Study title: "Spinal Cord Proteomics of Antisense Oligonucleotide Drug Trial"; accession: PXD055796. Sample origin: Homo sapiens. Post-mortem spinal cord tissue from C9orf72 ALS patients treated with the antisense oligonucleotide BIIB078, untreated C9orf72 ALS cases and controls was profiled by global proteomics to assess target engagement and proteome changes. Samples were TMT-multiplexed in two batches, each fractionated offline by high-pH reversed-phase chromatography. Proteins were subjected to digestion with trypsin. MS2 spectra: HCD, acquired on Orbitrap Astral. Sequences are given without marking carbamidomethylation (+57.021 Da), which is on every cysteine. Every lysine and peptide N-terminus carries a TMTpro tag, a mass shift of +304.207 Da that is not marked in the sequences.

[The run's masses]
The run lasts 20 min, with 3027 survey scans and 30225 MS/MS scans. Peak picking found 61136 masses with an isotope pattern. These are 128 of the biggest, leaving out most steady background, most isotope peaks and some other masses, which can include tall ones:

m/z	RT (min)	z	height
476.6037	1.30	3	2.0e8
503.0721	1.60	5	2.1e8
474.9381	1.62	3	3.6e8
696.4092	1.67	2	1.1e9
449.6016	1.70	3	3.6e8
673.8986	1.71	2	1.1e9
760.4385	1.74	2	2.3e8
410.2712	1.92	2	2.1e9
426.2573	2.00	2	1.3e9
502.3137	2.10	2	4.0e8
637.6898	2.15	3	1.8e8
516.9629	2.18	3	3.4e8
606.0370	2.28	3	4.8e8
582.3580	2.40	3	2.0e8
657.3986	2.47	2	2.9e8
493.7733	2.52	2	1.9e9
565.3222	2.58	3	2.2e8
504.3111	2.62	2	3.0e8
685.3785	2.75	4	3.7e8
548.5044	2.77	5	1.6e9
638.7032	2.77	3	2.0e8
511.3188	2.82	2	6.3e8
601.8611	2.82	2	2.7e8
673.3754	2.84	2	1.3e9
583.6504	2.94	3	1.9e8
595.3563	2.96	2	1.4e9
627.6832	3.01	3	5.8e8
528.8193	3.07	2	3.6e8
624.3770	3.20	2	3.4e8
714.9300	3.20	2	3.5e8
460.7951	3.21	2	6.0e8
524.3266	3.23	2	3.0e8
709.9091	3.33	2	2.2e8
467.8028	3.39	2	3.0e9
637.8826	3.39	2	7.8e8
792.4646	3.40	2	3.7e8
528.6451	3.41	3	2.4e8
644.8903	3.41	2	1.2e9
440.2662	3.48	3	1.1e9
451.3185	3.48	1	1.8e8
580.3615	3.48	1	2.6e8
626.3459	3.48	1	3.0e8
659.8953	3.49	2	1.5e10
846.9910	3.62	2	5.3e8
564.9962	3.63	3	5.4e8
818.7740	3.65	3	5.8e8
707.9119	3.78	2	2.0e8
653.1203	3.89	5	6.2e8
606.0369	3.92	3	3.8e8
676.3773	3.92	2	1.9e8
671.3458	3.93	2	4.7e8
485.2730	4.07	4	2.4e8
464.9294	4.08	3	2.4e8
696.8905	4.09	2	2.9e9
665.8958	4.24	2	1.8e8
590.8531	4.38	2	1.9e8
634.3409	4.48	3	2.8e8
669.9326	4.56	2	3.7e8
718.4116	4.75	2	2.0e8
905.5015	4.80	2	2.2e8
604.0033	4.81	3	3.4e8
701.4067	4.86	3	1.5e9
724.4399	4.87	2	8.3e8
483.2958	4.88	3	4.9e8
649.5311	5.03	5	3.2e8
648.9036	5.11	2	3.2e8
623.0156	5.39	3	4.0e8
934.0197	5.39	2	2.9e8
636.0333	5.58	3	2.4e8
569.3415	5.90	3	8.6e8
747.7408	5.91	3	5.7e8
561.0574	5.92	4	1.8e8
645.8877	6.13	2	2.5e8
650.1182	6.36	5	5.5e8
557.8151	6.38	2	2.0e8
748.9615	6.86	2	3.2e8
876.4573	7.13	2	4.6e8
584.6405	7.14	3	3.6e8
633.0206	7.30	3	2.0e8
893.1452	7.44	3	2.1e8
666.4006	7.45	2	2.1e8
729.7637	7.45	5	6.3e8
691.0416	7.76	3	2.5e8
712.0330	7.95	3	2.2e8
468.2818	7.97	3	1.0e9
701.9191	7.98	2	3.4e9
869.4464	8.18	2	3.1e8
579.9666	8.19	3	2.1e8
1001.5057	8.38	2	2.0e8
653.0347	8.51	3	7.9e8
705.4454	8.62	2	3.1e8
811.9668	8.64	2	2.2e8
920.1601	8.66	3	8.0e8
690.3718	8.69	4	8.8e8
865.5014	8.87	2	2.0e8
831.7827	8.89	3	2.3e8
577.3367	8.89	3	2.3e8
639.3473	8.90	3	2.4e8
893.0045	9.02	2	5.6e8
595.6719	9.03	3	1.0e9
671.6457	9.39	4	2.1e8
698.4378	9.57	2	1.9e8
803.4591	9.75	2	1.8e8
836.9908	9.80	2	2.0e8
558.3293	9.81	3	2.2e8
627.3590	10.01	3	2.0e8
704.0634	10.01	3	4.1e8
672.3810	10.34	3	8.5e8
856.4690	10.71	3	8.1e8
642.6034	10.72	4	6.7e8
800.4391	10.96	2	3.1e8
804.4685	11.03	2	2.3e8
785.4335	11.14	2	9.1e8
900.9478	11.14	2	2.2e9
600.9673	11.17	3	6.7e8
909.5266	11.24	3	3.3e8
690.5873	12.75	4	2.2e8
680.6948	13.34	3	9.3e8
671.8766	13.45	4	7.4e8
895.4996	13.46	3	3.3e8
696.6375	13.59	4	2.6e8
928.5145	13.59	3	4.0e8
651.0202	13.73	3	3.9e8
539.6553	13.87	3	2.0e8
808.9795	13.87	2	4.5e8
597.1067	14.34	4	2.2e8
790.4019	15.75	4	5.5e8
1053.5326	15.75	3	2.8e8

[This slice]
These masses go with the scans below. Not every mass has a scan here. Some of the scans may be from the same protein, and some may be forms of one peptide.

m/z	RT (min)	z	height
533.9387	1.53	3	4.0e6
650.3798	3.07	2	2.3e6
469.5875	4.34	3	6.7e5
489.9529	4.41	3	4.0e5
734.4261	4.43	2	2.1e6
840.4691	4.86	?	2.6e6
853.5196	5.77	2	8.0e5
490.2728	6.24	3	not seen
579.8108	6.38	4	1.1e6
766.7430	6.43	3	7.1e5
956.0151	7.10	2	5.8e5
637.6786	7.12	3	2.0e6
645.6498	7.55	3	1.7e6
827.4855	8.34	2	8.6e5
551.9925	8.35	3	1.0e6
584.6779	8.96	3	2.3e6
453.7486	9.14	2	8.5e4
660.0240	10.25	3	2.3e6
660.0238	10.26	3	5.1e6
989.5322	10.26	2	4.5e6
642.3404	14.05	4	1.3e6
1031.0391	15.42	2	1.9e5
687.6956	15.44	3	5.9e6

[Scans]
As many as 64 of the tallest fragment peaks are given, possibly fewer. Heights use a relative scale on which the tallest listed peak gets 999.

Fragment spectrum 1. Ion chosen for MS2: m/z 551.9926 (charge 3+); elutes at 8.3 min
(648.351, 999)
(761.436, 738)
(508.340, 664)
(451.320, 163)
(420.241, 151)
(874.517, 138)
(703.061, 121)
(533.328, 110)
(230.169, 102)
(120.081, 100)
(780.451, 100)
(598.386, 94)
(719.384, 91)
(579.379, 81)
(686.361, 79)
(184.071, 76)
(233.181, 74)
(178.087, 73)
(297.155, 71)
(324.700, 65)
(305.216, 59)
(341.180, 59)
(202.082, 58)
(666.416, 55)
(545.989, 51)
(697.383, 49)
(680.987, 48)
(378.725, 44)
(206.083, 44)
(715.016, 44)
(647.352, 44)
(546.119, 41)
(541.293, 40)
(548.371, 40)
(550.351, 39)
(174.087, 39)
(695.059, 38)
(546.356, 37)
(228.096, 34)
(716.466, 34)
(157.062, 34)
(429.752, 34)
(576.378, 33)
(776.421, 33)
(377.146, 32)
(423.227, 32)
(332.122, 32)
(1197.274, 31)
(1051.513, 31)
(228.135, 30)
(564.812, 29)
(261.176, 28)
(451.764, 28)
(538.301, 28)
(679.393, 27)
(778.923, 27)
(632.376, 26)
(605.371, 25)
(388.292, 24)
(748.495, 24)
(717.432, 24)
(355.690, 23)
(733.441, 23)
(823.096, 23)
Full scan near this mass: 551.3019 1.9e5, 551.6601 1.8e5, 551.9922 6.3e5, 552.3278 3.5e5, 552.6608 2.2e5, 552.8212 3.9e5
Matches:
#1 DIDILNSAGK: 0.99
Fragment ions: 174.087 int(NS-28), 184.071 int(NS-18), 202.082 int(NS), 228.135 int(LN), 305.216 tag ion, 324.700 y4-18(2+), 420.241 b1, 451.320 y1, 508.340 y2, 533.328 b2, 545.989 precursor-18(3+), 579.379 y3, 648.351 b3, 666.416 y4, 733.441 a4, 761.436 b4, 780.451 y5, 874.517 b5

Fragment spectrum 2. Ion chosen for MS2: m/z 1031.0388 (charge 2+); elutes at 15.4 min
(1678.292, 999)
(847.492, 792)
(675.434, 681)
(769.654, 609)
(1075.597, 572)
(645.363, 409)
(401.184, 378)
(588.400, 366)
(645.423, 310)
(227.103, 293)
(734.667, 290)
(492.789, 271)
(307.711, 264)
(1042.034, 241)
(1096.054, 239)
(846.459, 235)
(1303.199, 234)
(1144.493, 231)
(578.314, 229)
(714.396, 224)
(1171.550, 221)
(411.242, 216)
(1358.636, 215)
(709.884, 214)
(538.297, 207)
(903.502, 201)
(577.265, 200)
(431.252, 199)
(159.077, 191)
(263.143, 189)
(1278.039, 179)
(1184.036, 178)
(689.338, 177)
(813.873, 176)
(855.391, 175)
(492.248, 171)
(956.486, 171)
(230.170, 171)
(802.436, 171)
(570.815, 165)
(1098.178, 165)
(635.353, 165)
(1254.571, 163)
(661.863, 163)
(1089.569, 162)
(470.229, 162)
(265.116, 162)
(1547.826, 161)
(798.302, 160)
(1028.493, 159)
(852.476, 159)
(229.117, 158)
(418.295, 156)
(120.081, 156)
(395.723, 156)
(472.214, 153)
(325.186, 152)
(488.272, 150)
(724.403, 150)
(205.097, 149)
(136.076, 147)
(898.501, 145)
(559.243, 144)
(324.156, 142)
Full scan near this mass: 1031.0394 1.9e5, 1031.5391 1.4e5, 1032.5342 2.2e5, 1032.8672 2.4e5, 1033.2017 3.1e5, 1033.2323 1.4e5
Matches:
#1 LGISGDIDLTSASYTMI: 0.90
Fragment ions: 136.076 Imm-Y, 263.143 y2, 418.295 b1, 588.400 b3, 675.434 b4, 847.492 b6, 855.391 y8-18, 1075.597 b8

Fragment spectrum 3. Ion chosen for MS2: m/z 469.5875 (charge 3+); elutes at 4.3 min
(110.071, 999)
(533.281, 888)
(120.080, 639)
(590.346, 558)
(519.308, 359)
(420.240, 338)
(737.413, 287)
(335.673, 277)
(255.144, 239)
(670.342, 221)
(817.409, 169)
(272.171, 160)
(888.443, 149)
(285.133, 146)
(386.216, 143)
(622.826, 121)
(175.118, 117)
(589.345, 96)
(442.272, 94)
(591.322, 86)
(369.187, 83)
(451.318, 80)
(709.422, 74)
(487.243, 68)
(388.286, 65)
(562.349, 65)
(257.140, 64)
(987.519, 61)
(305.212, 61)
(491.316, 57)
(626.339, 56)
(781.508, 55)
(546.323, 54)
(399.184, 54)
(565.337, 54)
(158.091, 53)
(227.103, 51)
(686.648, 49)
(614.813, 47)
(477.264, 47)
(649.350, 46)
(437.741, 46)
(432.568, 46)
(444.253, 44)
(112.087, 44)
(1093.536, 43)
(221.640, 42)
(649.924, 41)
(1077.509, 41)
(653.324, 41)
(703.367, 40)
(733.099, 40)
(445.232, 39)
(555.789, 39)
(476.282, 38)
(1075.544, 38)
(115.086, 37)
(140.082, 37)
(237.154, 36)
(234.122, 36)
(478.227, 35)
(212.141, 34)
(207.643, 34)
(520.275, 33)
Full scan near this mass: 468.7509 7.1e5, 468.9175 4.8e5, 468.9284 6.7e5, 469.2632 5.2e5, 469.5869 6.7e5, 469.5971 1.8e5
Matches:
#1 DVAFHFNPR: 0.99
Fragment ions: 110.071 Imm-H, 112.087 Imm-R-17, 120.080 Imm-F, 158.091 y1-17, 175.118 y1, 255.144 y2-17, 257.140 int(FH-28), 272.171 y2, 285.133 int(FH), 305.212 tag ion, 335.673 y5(2+), 369.187 y3-17, 386.216 y3, 420.240 b1, 437.741 b5(2+), 491.316 a2, 519.308 b2, 533.281 y4, 562.349 a3, 590.346 b3, 670.342 y5, 709.422 a4, 737.413 b4, 817.409 y6, 888.443 y7, 987.519 y8

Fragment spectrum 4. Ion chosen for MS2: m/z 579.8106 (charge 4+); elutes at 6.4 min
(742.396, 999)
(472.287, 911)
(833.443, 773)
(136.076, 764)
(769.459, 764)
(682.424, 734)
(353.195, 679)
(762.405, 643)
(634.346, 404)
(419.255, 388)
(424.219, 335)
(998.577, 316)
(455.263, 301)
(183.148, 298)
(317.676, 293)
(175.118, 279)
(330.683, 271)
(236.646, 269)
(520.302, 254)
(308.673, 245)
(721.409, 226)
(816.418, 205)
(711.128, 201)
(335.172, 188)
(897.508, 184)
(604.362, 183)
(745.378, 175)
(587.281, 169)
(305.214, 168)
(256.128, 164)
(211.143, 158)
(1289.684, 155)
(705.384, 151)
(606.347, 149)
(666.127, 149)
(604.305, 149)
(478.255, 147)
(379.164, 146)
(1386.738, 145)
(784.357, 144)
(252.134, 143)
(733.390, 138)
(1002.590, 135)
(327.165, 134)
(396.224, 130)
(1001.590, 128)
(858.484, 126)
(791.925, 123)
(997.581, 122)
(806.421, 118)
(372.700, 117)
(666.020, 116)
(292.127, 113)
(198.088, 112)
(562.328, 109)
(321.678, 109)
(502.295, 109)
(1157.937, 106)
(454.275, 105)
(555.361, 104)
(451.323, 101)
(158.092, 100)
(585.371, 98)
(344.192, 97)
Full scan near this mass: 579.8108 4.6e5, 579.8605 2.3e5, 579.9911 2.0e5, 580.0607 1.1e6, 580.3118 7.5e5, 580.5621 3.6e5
Matches:
#1 NTNAGAPPGTAYQSPLPLSR: 0.99
Fragment ions: 136.076 Imm-Y, 158.092 y1-17, 175.118 y1, 183.148 int(PL-28), 211.143 int(PL), 236.646 y4(2+), 252.134 int(PPG), 256.128 int(PGT), 292.127 int(YQ), 305.214 tag ion, 327.165 int(PGTA), 419.255 b1, 424.219 int(PPGTA), 454.275 y4-18, 455.263 y4-17, 472.287 y4, 502.295 b2-18, 520.302 b2, 585.371 y5, 587.281 int(PPGTAY), 606.347 a3, 634.346 b3, 682.424 y6, 705.384 b4, 733.390 y14-18(2+), 742.396 y14(2+), 745.378 b5-17, 762.405 b5, 769.459 y7, 806.421 y16(2+), 816.418 b6-17, 833.443 b6, 897.508 y8, 1289.684 y12, 1386.738 y13

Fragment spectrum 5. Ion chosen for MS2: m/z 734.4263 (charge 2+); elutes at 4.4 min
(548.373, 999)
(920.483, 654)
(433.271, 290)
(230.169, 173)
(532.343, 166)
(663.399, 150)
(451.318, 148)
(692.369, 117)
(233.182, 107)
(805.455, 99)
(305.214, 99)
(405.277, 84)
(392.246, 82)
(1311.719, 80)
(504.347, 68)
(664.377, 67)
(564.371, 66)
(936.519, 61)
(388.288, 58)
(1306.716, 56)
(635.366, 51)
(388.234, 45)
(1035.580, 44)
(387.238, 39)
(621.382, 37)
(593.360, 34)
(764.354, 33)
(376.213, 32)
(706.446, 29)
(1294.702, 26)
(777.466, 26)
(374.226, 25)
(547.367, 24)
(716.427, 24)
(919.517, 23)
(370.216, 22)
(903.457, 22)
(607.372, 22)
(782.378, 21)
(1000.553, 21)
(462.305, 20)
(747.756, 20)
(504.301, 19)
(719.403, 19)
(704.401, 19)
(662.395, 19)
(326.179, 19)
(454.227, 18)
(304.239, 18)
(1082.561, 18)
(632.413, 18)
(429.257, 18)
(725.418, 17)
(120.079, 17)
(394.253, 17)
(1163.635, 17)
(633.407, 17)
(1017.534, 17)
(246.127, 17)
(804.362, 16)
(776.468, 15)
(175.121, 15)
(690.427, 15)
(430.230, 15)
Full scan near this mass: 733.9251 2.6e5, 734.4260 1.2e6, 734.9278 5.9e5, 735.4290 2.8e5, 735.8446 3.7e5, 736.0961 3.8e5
Matches:
#1 QVCIDPK: 0.99
Fragment ions: 305.214 tag ion, 405.277 a1, 433.271 b1, 451.318 y1, 504.347 a2, 532.343 b2, 548.373 y2, 663.399 y3, 664.377 a3, 692.369 b3, 725.418 precursor-18(2+), 776.468 y4, 805.455 b4, 903.457 b5-17, 920.483 b5, 936.519 y5, 1017.534 b6, 1035.580 y6

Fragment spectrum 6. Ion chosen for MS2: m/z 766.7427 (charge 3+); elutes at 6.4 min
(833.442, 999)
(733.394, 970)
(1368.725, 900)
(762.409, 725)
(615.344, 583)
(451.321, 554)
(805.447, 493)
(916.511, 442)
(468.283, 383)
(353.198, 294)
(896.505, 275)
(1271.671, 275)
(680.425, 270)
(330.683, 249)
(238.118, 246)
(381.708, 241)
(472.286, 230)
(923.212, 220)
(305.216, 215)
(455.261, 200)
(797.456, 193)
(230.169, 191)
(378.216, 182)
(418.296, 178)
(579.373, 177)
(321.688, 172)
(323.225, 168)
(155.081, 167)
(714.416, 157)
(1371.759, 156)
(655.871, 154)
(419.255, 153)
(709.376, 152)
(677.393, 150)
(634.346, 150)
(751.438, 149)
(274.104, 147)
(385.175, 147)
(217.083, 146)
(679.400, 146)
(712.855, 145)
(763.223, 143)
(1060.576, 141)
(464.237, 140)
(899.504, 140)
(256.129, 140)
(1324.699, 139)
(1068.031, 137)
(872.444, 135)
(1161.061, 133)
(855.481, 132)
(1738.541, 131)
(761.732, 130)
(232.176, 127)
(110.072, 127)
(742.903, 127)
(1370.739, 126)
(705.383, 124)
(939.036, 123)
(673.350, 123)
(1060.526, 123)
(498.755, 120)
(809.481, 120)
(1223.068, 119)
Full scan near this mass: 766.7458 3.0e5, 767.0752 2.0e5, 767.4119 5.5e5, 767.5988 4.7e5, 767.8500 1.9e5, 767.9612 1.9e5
Matches:
#1 NTNAGAPPGT(-18.01)AYQSPLPLSR: 0.30
#2 NTNAGAPPGTAYQS(-18.01)PLPLSR: 0.05
Fragment ions (first sequence): 238.118 int(PGT(-18.01)), 305.216 tag ion, 419.255 b1, 455.261 y4-17, 472.286 y4, 634.346 b3, 705.383 b4, 733.394 y14(2+), 751.438 y7-18, 762.409 b5, 805.447 a6, 833.442 b6, 1060.576 y9, 1271.671 y12, 1368.725 y13

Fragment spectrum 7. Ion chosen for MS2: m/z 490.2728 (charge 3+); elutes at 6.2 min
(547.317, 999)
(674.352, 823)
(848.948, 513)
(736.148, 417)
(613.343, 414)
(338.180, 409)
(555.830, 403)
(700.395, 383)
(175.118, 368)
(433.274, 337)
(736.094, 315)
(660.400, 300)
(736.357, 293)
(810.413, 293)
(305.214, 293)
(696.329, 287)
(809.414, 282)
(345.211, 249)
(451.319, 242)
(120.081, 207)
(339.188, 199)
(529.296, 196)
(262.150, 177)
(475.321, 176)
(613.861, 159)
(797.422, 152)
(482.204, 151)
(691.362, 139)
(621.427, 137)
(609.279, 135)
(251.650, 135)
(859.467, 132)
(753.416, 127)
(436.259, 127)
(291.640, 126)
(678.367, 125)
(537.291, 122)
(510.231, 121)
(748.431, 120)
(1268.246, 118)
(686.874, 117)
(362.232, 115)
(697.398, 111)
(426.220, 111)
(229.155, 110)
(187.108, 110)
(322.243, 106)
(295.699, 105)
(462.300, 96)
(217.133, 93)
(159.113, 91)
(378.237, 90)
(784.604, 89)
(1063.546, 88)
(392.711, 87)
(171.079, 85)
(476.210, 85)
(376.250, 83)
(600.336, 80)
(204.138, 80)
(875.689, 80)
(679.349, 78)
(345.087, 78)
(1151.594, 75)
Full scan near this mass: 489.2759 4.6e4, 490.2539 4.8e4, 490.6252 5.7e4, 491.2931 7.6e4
Matches:
#1 QNLLSVGDYR: 0.99
Fragment ions: 175.118 y1, 305.214 tag ion, 338.180 y2, 433.274 b1, 510.231 y4, 547.317 b2, 660.400 b3, 696.329 y6, 809.414 y7, 810.413 y7+i

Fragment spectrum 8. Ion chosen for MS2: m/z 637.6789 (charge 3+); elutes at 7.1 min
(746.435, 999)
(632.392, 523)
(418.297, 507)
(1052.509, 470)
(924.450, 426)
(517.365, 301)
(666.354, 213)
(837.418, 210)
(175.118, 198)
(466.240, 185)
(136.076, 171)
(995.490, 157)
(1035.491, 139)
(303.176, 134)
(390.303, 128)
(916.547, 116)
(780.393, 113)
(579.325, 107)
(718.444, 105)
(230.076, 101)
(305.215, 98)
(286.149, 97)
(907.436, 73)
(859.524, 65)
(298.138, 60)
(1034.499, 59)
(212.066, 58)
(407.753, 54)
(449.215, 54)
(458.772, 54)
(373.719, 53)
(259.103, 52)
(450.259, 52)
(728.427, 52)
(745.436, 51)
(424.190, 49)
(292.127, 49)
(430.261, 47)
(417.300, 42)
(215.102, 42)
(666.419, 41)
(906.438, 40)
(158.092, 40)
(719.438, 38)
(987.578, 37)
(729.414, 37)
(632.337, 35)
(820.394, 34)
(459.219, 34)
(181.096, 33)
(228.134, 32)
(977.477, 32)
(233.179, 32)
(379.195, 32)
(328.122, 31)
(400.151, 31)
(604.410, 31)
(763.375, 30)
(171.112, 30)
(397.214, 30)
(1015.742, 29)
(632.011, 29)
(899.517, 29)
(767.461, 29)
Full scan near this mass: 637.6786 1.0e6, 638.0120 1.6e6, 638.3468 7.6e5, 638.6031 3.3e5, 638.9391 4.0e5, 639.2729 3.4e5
Matches:
#1 IVDNLGASGNSLYQR: 0.99
Fragment ions: 136.076 Imm-Y, 158.092 y1-17, 171.112 int(LG), 175.118 y1, 215.102 int(VD), 228.134 int(NL), 230.076 int(DN), 259.103 int(SGN), 286.149 y2-17, 292.127 int(YQ), 303.176 y2, 305.215 tag ion, 390.303 a1, 418.297 b1, 449.215 y3-17, 466.240 y3, 517.365 b2, 579.325 y4, 632.392 b3, 666.354 y5, 718.444 a4, 728.427 b4-18, 729.414 b4-17, 746.435 b4, 763.375 y6-17, 780.393 y6, 820.394 y7-17, 837.418 y7, 859.524 b5, 899.517 b6-17, 906.438 y8-18, 916.547 b6, 924.450 y8, 977.477 y9-18, 987.578 b7, 995.490 y9, 1034.499 y10-18, 1035.491 y10-17, 1052.509 y10

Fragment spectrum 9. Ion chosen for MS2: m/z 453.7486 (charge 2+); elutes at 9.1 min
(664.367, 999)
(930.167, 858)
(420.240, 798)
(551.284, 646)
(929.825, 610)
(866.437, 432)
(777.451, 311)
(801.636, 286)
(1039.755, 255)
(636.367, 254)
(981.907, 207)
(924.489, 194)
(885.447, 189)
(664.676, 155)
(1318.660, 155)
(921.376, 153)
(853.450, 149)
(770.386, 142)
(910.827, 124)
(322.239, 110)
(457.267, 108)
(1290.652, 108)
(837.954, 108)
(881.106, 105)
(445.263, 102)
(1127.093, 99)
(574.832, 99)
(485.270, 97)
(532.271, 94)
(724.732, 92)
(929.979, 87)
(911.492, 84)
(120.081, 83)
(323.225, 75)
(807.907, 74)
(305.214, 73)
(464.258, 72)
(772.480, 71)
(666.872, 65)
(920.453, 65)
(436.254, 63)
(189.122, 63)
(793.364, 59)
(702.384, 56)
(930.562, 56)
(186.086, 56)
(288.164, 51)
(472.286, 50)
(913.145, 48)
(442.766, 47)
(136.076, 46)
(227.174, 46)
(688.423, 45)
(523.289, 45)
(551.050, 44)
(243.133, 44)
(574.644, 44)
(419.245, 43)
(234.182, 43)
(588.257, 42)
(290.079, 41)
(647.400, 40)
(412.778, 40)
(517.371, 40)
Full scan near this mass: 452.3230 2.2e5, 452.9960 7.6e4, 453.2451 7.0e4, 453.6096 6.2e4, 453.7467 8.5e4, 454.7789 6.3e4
Matches: none found

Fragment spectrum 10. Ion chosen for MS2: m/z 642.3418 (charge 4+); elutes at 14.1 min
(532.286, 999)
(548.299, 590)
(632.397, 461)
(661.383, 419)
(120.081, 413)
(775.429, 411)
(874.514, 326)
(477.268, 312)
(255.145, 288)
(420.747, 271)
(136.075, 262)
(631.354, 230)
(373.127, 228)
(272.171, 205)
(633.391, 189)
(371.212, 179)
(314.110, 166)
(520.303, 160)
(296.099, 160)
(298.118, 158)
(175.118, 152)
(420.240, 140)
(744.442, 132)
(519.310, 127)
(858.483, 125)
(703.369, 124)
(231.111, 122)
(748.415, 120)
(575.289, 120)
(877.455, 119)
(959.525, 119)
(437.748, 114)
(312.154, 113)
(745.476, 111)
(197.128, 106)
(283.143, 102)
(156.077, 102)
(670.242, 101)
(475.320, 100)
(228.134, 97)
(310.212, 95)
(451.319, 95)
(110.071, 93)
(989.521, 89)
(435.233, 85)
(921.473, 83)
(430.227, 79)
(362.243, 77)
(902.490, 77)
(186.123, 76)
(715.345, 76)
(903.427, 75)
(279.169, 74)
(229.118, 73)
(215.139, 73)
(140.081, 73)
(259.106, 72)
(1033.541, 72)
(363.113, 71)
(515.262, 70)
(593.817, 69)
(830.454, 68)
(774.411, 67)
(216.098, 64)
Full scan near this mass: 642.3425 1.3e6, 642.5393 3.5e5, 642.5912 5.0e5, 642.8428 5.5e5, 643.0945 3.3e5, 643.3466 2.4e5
Matches:
#1 DGALNVDLTEFQTNLVPYPR: 0.99
Fragment ions: 120.081 Imm-F, 136.075 Imm-Y, 175.118 y1, 197.128 int(VP), 215.139 int(LT), 216.098 int(TN), 228.134 int(LN), 229.118 int(DL), 255.145 y2-17, 272.171 y2, 310.212 int(LVP), 420.240 b1, 435.233 y3, 477.268 b2, 515.262 y4-17, 520.303 a3, 532.286 y4, 548.299 b3, 631.354 y5, 633.391 a4, 661.383 b4, 744.442 y6, 775.429 b5, 858.483 y7, 959.525 y8, 989.521 b7

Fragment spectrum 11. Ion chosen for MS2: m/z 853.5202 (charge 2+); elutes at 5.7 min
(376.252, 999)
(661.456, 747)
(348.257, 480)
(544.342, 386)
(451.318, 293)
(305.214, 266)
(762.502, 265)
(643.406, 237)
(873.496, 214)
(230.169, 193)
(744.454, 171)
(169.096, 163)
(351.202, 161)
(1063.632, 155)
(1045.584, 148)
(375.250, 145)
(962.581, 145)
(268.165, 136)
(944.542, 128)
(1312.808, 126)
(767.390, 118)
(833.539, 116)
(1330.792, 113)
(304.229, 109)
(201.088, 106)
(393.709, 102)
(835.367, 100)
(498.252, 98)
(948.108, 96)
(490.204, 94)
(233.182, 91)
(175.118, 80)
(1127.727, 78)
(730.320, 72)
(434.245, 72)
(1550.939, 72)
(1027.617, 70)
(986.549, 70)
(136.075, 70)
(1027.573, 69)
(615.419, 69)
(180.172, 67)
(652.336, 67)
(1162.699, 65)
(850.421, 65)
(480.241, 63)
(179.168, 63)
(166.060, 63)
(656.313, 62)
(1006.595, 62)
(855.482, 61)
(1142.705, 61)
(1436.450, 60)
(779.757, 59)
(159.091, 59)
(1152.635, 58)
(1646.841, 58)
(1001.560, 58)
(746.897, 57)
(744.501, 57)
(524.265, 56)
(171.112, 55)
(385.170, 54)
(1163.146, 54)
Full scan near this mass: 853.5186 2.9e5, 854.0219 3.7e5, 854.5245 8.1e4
Matches:
#1 APAVTEATPLK: 0.99
Fragment ions: 169.096 int(PA), 171.112 int(AV), 201.088 int(EA), 268.165 int(PAV), 305.214 tag ion, 348.257 a1, 376.252 b1, 451.318 y1, 498.252 int(PAVTE), 544.342 b3, 643.406 b4, 661.456 y3, 744.454 b5, 744.501 y4-18, 762.502 y4, 833.539 y5, 855.482 b6-18, 873.496 b6, 944.542 b7, 962.581 y6, 1027.573 b8-18, 1045.584 b8, 1063.632 y7, 1162.699 y8, 1330.792 y10

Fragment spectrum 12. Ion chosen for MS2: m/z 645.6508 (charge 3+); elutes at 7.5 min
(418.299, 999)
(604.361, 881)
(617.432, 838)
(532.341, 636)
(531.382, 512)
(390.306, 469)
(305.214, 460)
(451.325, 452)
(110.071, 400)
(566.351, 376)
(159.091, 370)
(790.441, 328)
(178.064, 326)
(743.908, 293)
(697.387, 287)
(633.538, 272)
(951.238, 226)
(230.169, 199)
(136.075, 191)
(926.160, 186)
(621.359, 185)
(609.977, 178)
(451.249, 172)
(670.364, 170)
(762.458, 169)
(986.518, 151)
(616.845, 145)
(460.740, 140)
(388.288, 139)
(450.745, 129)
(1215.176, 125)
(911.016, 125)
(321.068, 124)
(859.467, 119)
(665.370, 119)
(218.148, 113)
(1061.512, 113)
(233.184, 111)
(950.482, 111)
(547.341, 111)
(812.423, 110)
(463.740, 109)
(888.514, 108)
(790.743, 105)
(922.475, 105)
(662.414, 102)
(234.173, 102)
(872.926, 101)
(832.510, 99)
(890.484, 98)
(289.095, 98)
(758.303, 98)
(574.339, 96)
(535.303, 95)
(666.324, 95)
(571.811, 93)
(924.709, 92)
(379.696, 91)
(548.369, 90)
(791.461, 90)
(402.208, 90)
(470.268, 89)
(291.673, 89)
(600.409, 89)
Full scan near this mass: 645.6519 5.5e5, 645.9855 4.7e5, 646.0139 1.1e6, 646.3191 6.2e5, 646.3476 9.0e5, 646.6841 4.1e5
Matches:
#1 LEGWCCQMDK: 0.99
Fragment ions: 159.091 Imm-W, 305.214 tag ion, 390.306 a1, 418.299 b1, 451.325 y1, 547.341 b2, 566.351 y2, 604.361 b3, 697.387 y3, 790.441 b4, 922.475 a5, 950.482 b5

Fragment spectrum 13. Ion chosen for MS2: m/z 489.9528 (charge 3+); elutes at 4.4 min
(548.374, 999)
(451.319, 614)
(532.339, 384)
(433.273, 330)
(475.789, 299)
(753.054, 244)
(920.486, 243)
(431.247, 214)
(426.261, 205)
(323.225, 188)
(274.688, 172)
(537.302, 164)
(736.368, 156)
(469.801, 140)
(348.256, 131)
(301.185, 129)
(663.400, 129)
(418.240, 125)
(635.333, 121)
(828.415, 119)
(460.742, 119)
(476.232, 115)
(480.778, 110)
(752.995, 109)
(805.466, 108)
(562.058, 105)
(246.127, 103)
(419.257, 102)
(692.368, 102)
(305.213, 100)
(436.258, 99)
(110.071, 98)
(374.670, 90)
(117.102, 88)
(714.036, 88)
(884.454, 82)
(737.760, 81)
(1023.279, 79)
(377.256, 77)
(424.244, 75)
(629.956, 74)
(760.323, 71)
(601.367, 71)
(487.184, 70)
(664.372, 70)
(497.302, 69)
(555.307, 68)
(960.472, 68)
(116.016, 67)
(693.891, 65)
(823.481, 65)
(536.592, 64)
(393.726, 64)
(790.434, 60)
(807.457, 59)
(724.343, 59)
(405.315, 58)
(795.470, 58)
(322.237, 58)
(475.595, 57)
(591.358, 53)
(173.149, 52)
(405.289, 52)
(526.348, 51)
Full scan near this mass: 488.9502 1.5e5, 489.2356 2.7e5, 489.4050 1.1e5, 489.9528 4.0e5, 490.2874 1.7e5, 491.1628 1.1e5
The same neutral mass as scan 5, at another charge and at about the same time. Shared peaks include scan 5's b1, b2, b3, b4, b5, y1, y2 and y3.
Matches:
#1 QVCIDPK: 0.98
Fragment ions: 274.688 y2(2+), 305.213 tag ion, 433.273 b1, 451.319 y1, 532.339 b2, 548.374 y2, 663.400 y3, 664.372 a3, 692.368 b3, 805.466 b4, 920.486 b5

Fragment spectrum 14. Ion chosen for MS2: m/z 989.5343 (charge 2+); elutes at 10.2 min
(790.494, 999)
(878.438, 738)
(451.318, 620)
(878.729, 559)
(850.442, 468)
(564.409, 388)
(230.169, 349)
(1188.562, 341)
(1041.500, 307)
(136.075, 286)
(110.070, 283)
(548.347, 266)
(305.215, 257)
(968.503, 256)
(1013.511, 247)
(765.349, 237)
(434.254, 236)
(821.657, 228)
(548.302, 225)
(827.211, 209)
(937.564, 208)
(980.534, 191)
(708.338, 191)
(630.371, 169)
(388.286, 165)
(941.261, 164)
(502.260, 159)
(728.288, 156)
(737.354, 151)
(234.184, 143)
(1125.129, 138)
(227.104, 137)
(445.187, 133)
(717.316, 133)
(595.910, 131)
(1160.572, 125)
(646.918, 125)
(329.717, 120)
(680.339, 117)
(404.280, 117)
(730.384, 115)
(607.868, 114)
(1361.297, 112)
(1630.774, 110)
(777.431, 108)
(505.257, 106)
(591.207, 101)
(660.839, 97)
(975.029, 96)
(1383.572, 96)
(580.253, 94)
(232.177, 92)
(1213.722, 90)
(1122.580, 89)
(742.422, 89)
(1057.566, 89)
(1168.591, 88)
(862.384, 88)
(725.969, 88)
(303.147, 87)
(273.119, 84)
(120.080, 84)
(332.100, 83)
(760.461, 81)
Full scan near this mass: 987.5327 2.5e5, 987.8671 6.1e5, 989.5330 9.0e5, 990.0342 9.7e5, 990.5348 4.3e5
Matches:
#1 ENCGIYFPEIK: 0.99
Fragment ions: 120.080 Imm-F, 136.075 Imm-Y, 227.104 int(PE), 305.215 tag ion, 332.100 int(NCG), 434.254 b1, 445.187 int(NCGI), 451.318 y1, 548.302 b2, 564.409 y2, 680.339 a3, 708.338 b3, 737.354 a4, 765.349 b4, 790.494 y4, 850.442 a5, 878.438 b5, 937.564 y5, 980.534 precursor-18(2+), 1041.500 b6, 1160.572 a7, 1188.562 b7, 1213.722 y7

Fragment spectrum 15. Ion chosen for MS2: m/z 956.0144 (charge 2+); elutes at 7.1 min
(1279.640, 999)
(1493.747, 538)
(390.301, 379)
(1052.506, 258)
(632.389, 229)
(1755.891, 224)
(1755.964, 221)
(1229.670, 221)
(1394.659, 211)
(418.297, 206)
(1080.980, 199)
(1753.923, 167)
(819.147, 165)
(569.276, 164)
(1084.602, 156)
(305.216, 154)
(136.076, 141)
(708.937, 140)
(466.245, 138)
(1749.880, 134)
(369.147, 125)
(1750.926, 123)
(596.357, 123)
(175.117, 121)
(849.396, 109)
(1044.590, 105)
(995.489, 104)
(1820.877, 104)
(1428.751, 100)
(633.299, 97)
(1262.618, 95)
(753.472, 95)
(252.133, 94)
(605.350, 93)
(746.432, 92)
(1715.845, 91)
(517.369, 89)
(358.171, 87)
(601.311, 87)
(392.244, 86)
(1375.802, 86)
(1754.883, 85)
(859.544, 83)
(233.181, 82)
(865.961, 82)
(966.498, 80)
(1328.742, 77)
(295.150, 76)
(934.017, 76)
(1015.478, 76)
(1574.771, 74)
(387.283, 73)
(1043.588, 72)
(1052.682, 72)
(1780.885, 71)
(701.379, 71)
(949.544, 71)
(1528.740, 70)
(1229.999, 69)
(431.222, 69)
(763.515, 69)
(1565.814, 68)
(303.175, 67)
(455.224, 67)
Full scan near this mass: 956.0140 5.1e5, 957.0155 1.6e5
The same neutral mass as scan 8, at another charge and at about the same time. Shared peaks include scan 8's b2, b3, b4, y1, y2, y3, y9 and y10.
Matches:
#1 IVDNLGASGNSLYQR: 0.99
Fragment ions: 136.076 Imm-Y, 175.117 y1, 303.175 y2, 390.301 a1, 418.297 b1, 466.245 y3, 517.369 b2, 632.389 b3, 746.432 b4, 995.489 y9, 1052.506 y10, 1262.618 y12-17, 1279.640 y12, 1394.659 y13, 1428.751 b12-17, 1493.747 y14

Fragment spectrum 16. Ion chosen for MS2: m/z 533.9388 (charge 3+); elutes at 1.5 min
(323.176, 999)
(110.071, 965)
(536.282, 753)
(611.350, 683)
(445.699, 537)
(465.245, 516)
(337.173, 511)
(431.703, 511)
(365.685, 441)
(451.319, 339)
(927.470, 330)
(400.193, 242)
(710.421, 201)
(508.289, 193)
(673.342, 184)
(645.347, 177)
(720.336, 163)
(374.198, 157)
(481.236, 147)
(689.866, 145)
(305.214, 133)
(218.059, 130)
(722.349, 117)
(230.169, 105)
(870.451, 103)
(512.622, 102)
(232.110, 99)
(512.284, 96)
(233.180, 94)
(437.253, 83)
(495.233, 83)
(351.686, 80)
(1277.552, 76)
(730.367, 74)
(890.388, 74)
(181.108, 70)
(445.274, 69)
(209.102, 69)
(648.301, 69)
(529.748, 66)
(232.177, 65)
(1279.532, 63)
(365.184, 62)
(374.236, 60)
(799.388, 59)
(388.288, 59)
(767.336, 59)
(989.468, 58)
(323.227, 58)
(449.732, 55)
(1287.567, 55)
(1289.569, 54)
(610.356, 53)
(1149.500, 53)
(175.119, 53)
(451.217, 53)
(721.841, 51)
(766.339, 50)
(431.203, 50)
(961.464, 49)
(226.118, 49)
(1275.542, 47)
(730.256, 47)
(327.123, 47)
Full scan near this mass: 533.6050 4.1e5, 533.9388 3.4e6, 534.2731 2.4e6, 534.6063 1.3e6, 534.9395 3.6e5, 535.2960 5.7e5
Matches:
#1 CAHGCVCK: 0.99
Fragment ions: 110.071 Imm-H, 181.108 int(AH-28), 209.102 int(AH), 218.059 int(GC), 305.214 tag ion, 337.173 b3(2+), 365.685 b4(2+), 437.253 a1, 445.699 b5(2+), 451.319 y1, 465.245 b1, 495.233 b6(2+), 508.289 a2, 536.282 b2, 611.350 y2, 645.347 a3, 673.342 b3, 710.421 y3, 730.367 b4, 870.451 y4, 890.388 b5, 927.470 y5, 961.464 a6, 989.468 b6, 1149.500 b7

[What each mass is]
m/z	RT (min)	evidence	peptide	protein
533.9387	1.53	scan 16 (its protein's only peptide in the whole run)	CAHGCVCK	MT1M (rests on one peptide)
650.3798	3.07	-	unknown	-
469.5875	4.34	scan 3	DVAFHFNPR	LGALS3 (or a close relative)
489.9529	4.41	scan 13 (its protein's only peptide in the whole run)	QVCIDPK	CXCL12 (rests on one peptide)
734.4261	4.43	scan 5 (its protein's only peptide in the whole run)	QVCIDPK	CXCL12 (rests on one peptide)
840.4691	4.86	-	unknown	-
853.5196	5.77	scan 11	APAVTEATPLK	ANK3
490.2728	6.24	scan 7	QNLLSVGDYR	SMARCA5
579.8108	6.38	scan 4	NTNAGAPPGTAYQSPLPLSR	OGDH
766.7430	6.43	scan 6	NTNAGAPPGT(-18.01)AYQSPLPLSR (only a guess)	OGDH, if the peptide is right
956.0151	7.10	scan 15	IVDNLGASGNSLYQR	SKIC3
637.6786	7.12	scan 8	IVDNLGASGNSLYQR	SKIC3
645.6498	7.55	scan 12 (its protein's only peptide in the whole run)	LEGWCCQMDK	DLGAP4 (rests on one peptide)
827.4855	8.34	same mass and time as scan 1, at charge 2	DIDILNSAGK	SMARCA5
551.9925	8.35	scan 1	DIDILNSAGK	SMARCA5
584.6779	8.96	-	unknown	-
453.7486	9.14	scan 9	unknown	-
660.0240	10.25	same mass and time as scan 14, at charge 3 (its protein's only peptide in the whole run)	ENCGIYFPEIK	NT5DC1 (rests on one peptide)
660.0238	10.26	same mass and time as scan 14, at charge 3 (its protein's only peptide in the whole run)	ENCGIYFPEIK	NT5DC1 (rests on one peptide)
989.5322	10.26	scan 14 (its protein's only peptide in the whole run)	ENCGIYFPEIK	NT5DC1 (rests on one peptide)
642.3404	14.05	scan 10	DGALNVDLTEFQTNLVPYPR	TUBA1A (or a close relative)
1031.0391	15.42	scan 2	LGISGDIDLTSASYTMI	LGALS3
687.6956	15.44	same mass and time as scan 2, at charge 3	LGISGDIDLTSASYTMI	LGALS3

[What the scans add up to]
- Scans 1 and 7: 2 peptides of SWI/SNF-related matrix-associated actin-dependent regulator of chromatin subfamily A member 5 (SMARCA5, O60264). These scans cover residues 133-142 and 431-440 of its 1052 residues.
- Scans 2 and 3: 2 peptides of Galectin-3 (LGALS3, P17931). These scans cover residues 154-162 and 234-250 of its 250 residues. 1 of the peptides could also come from a close relative.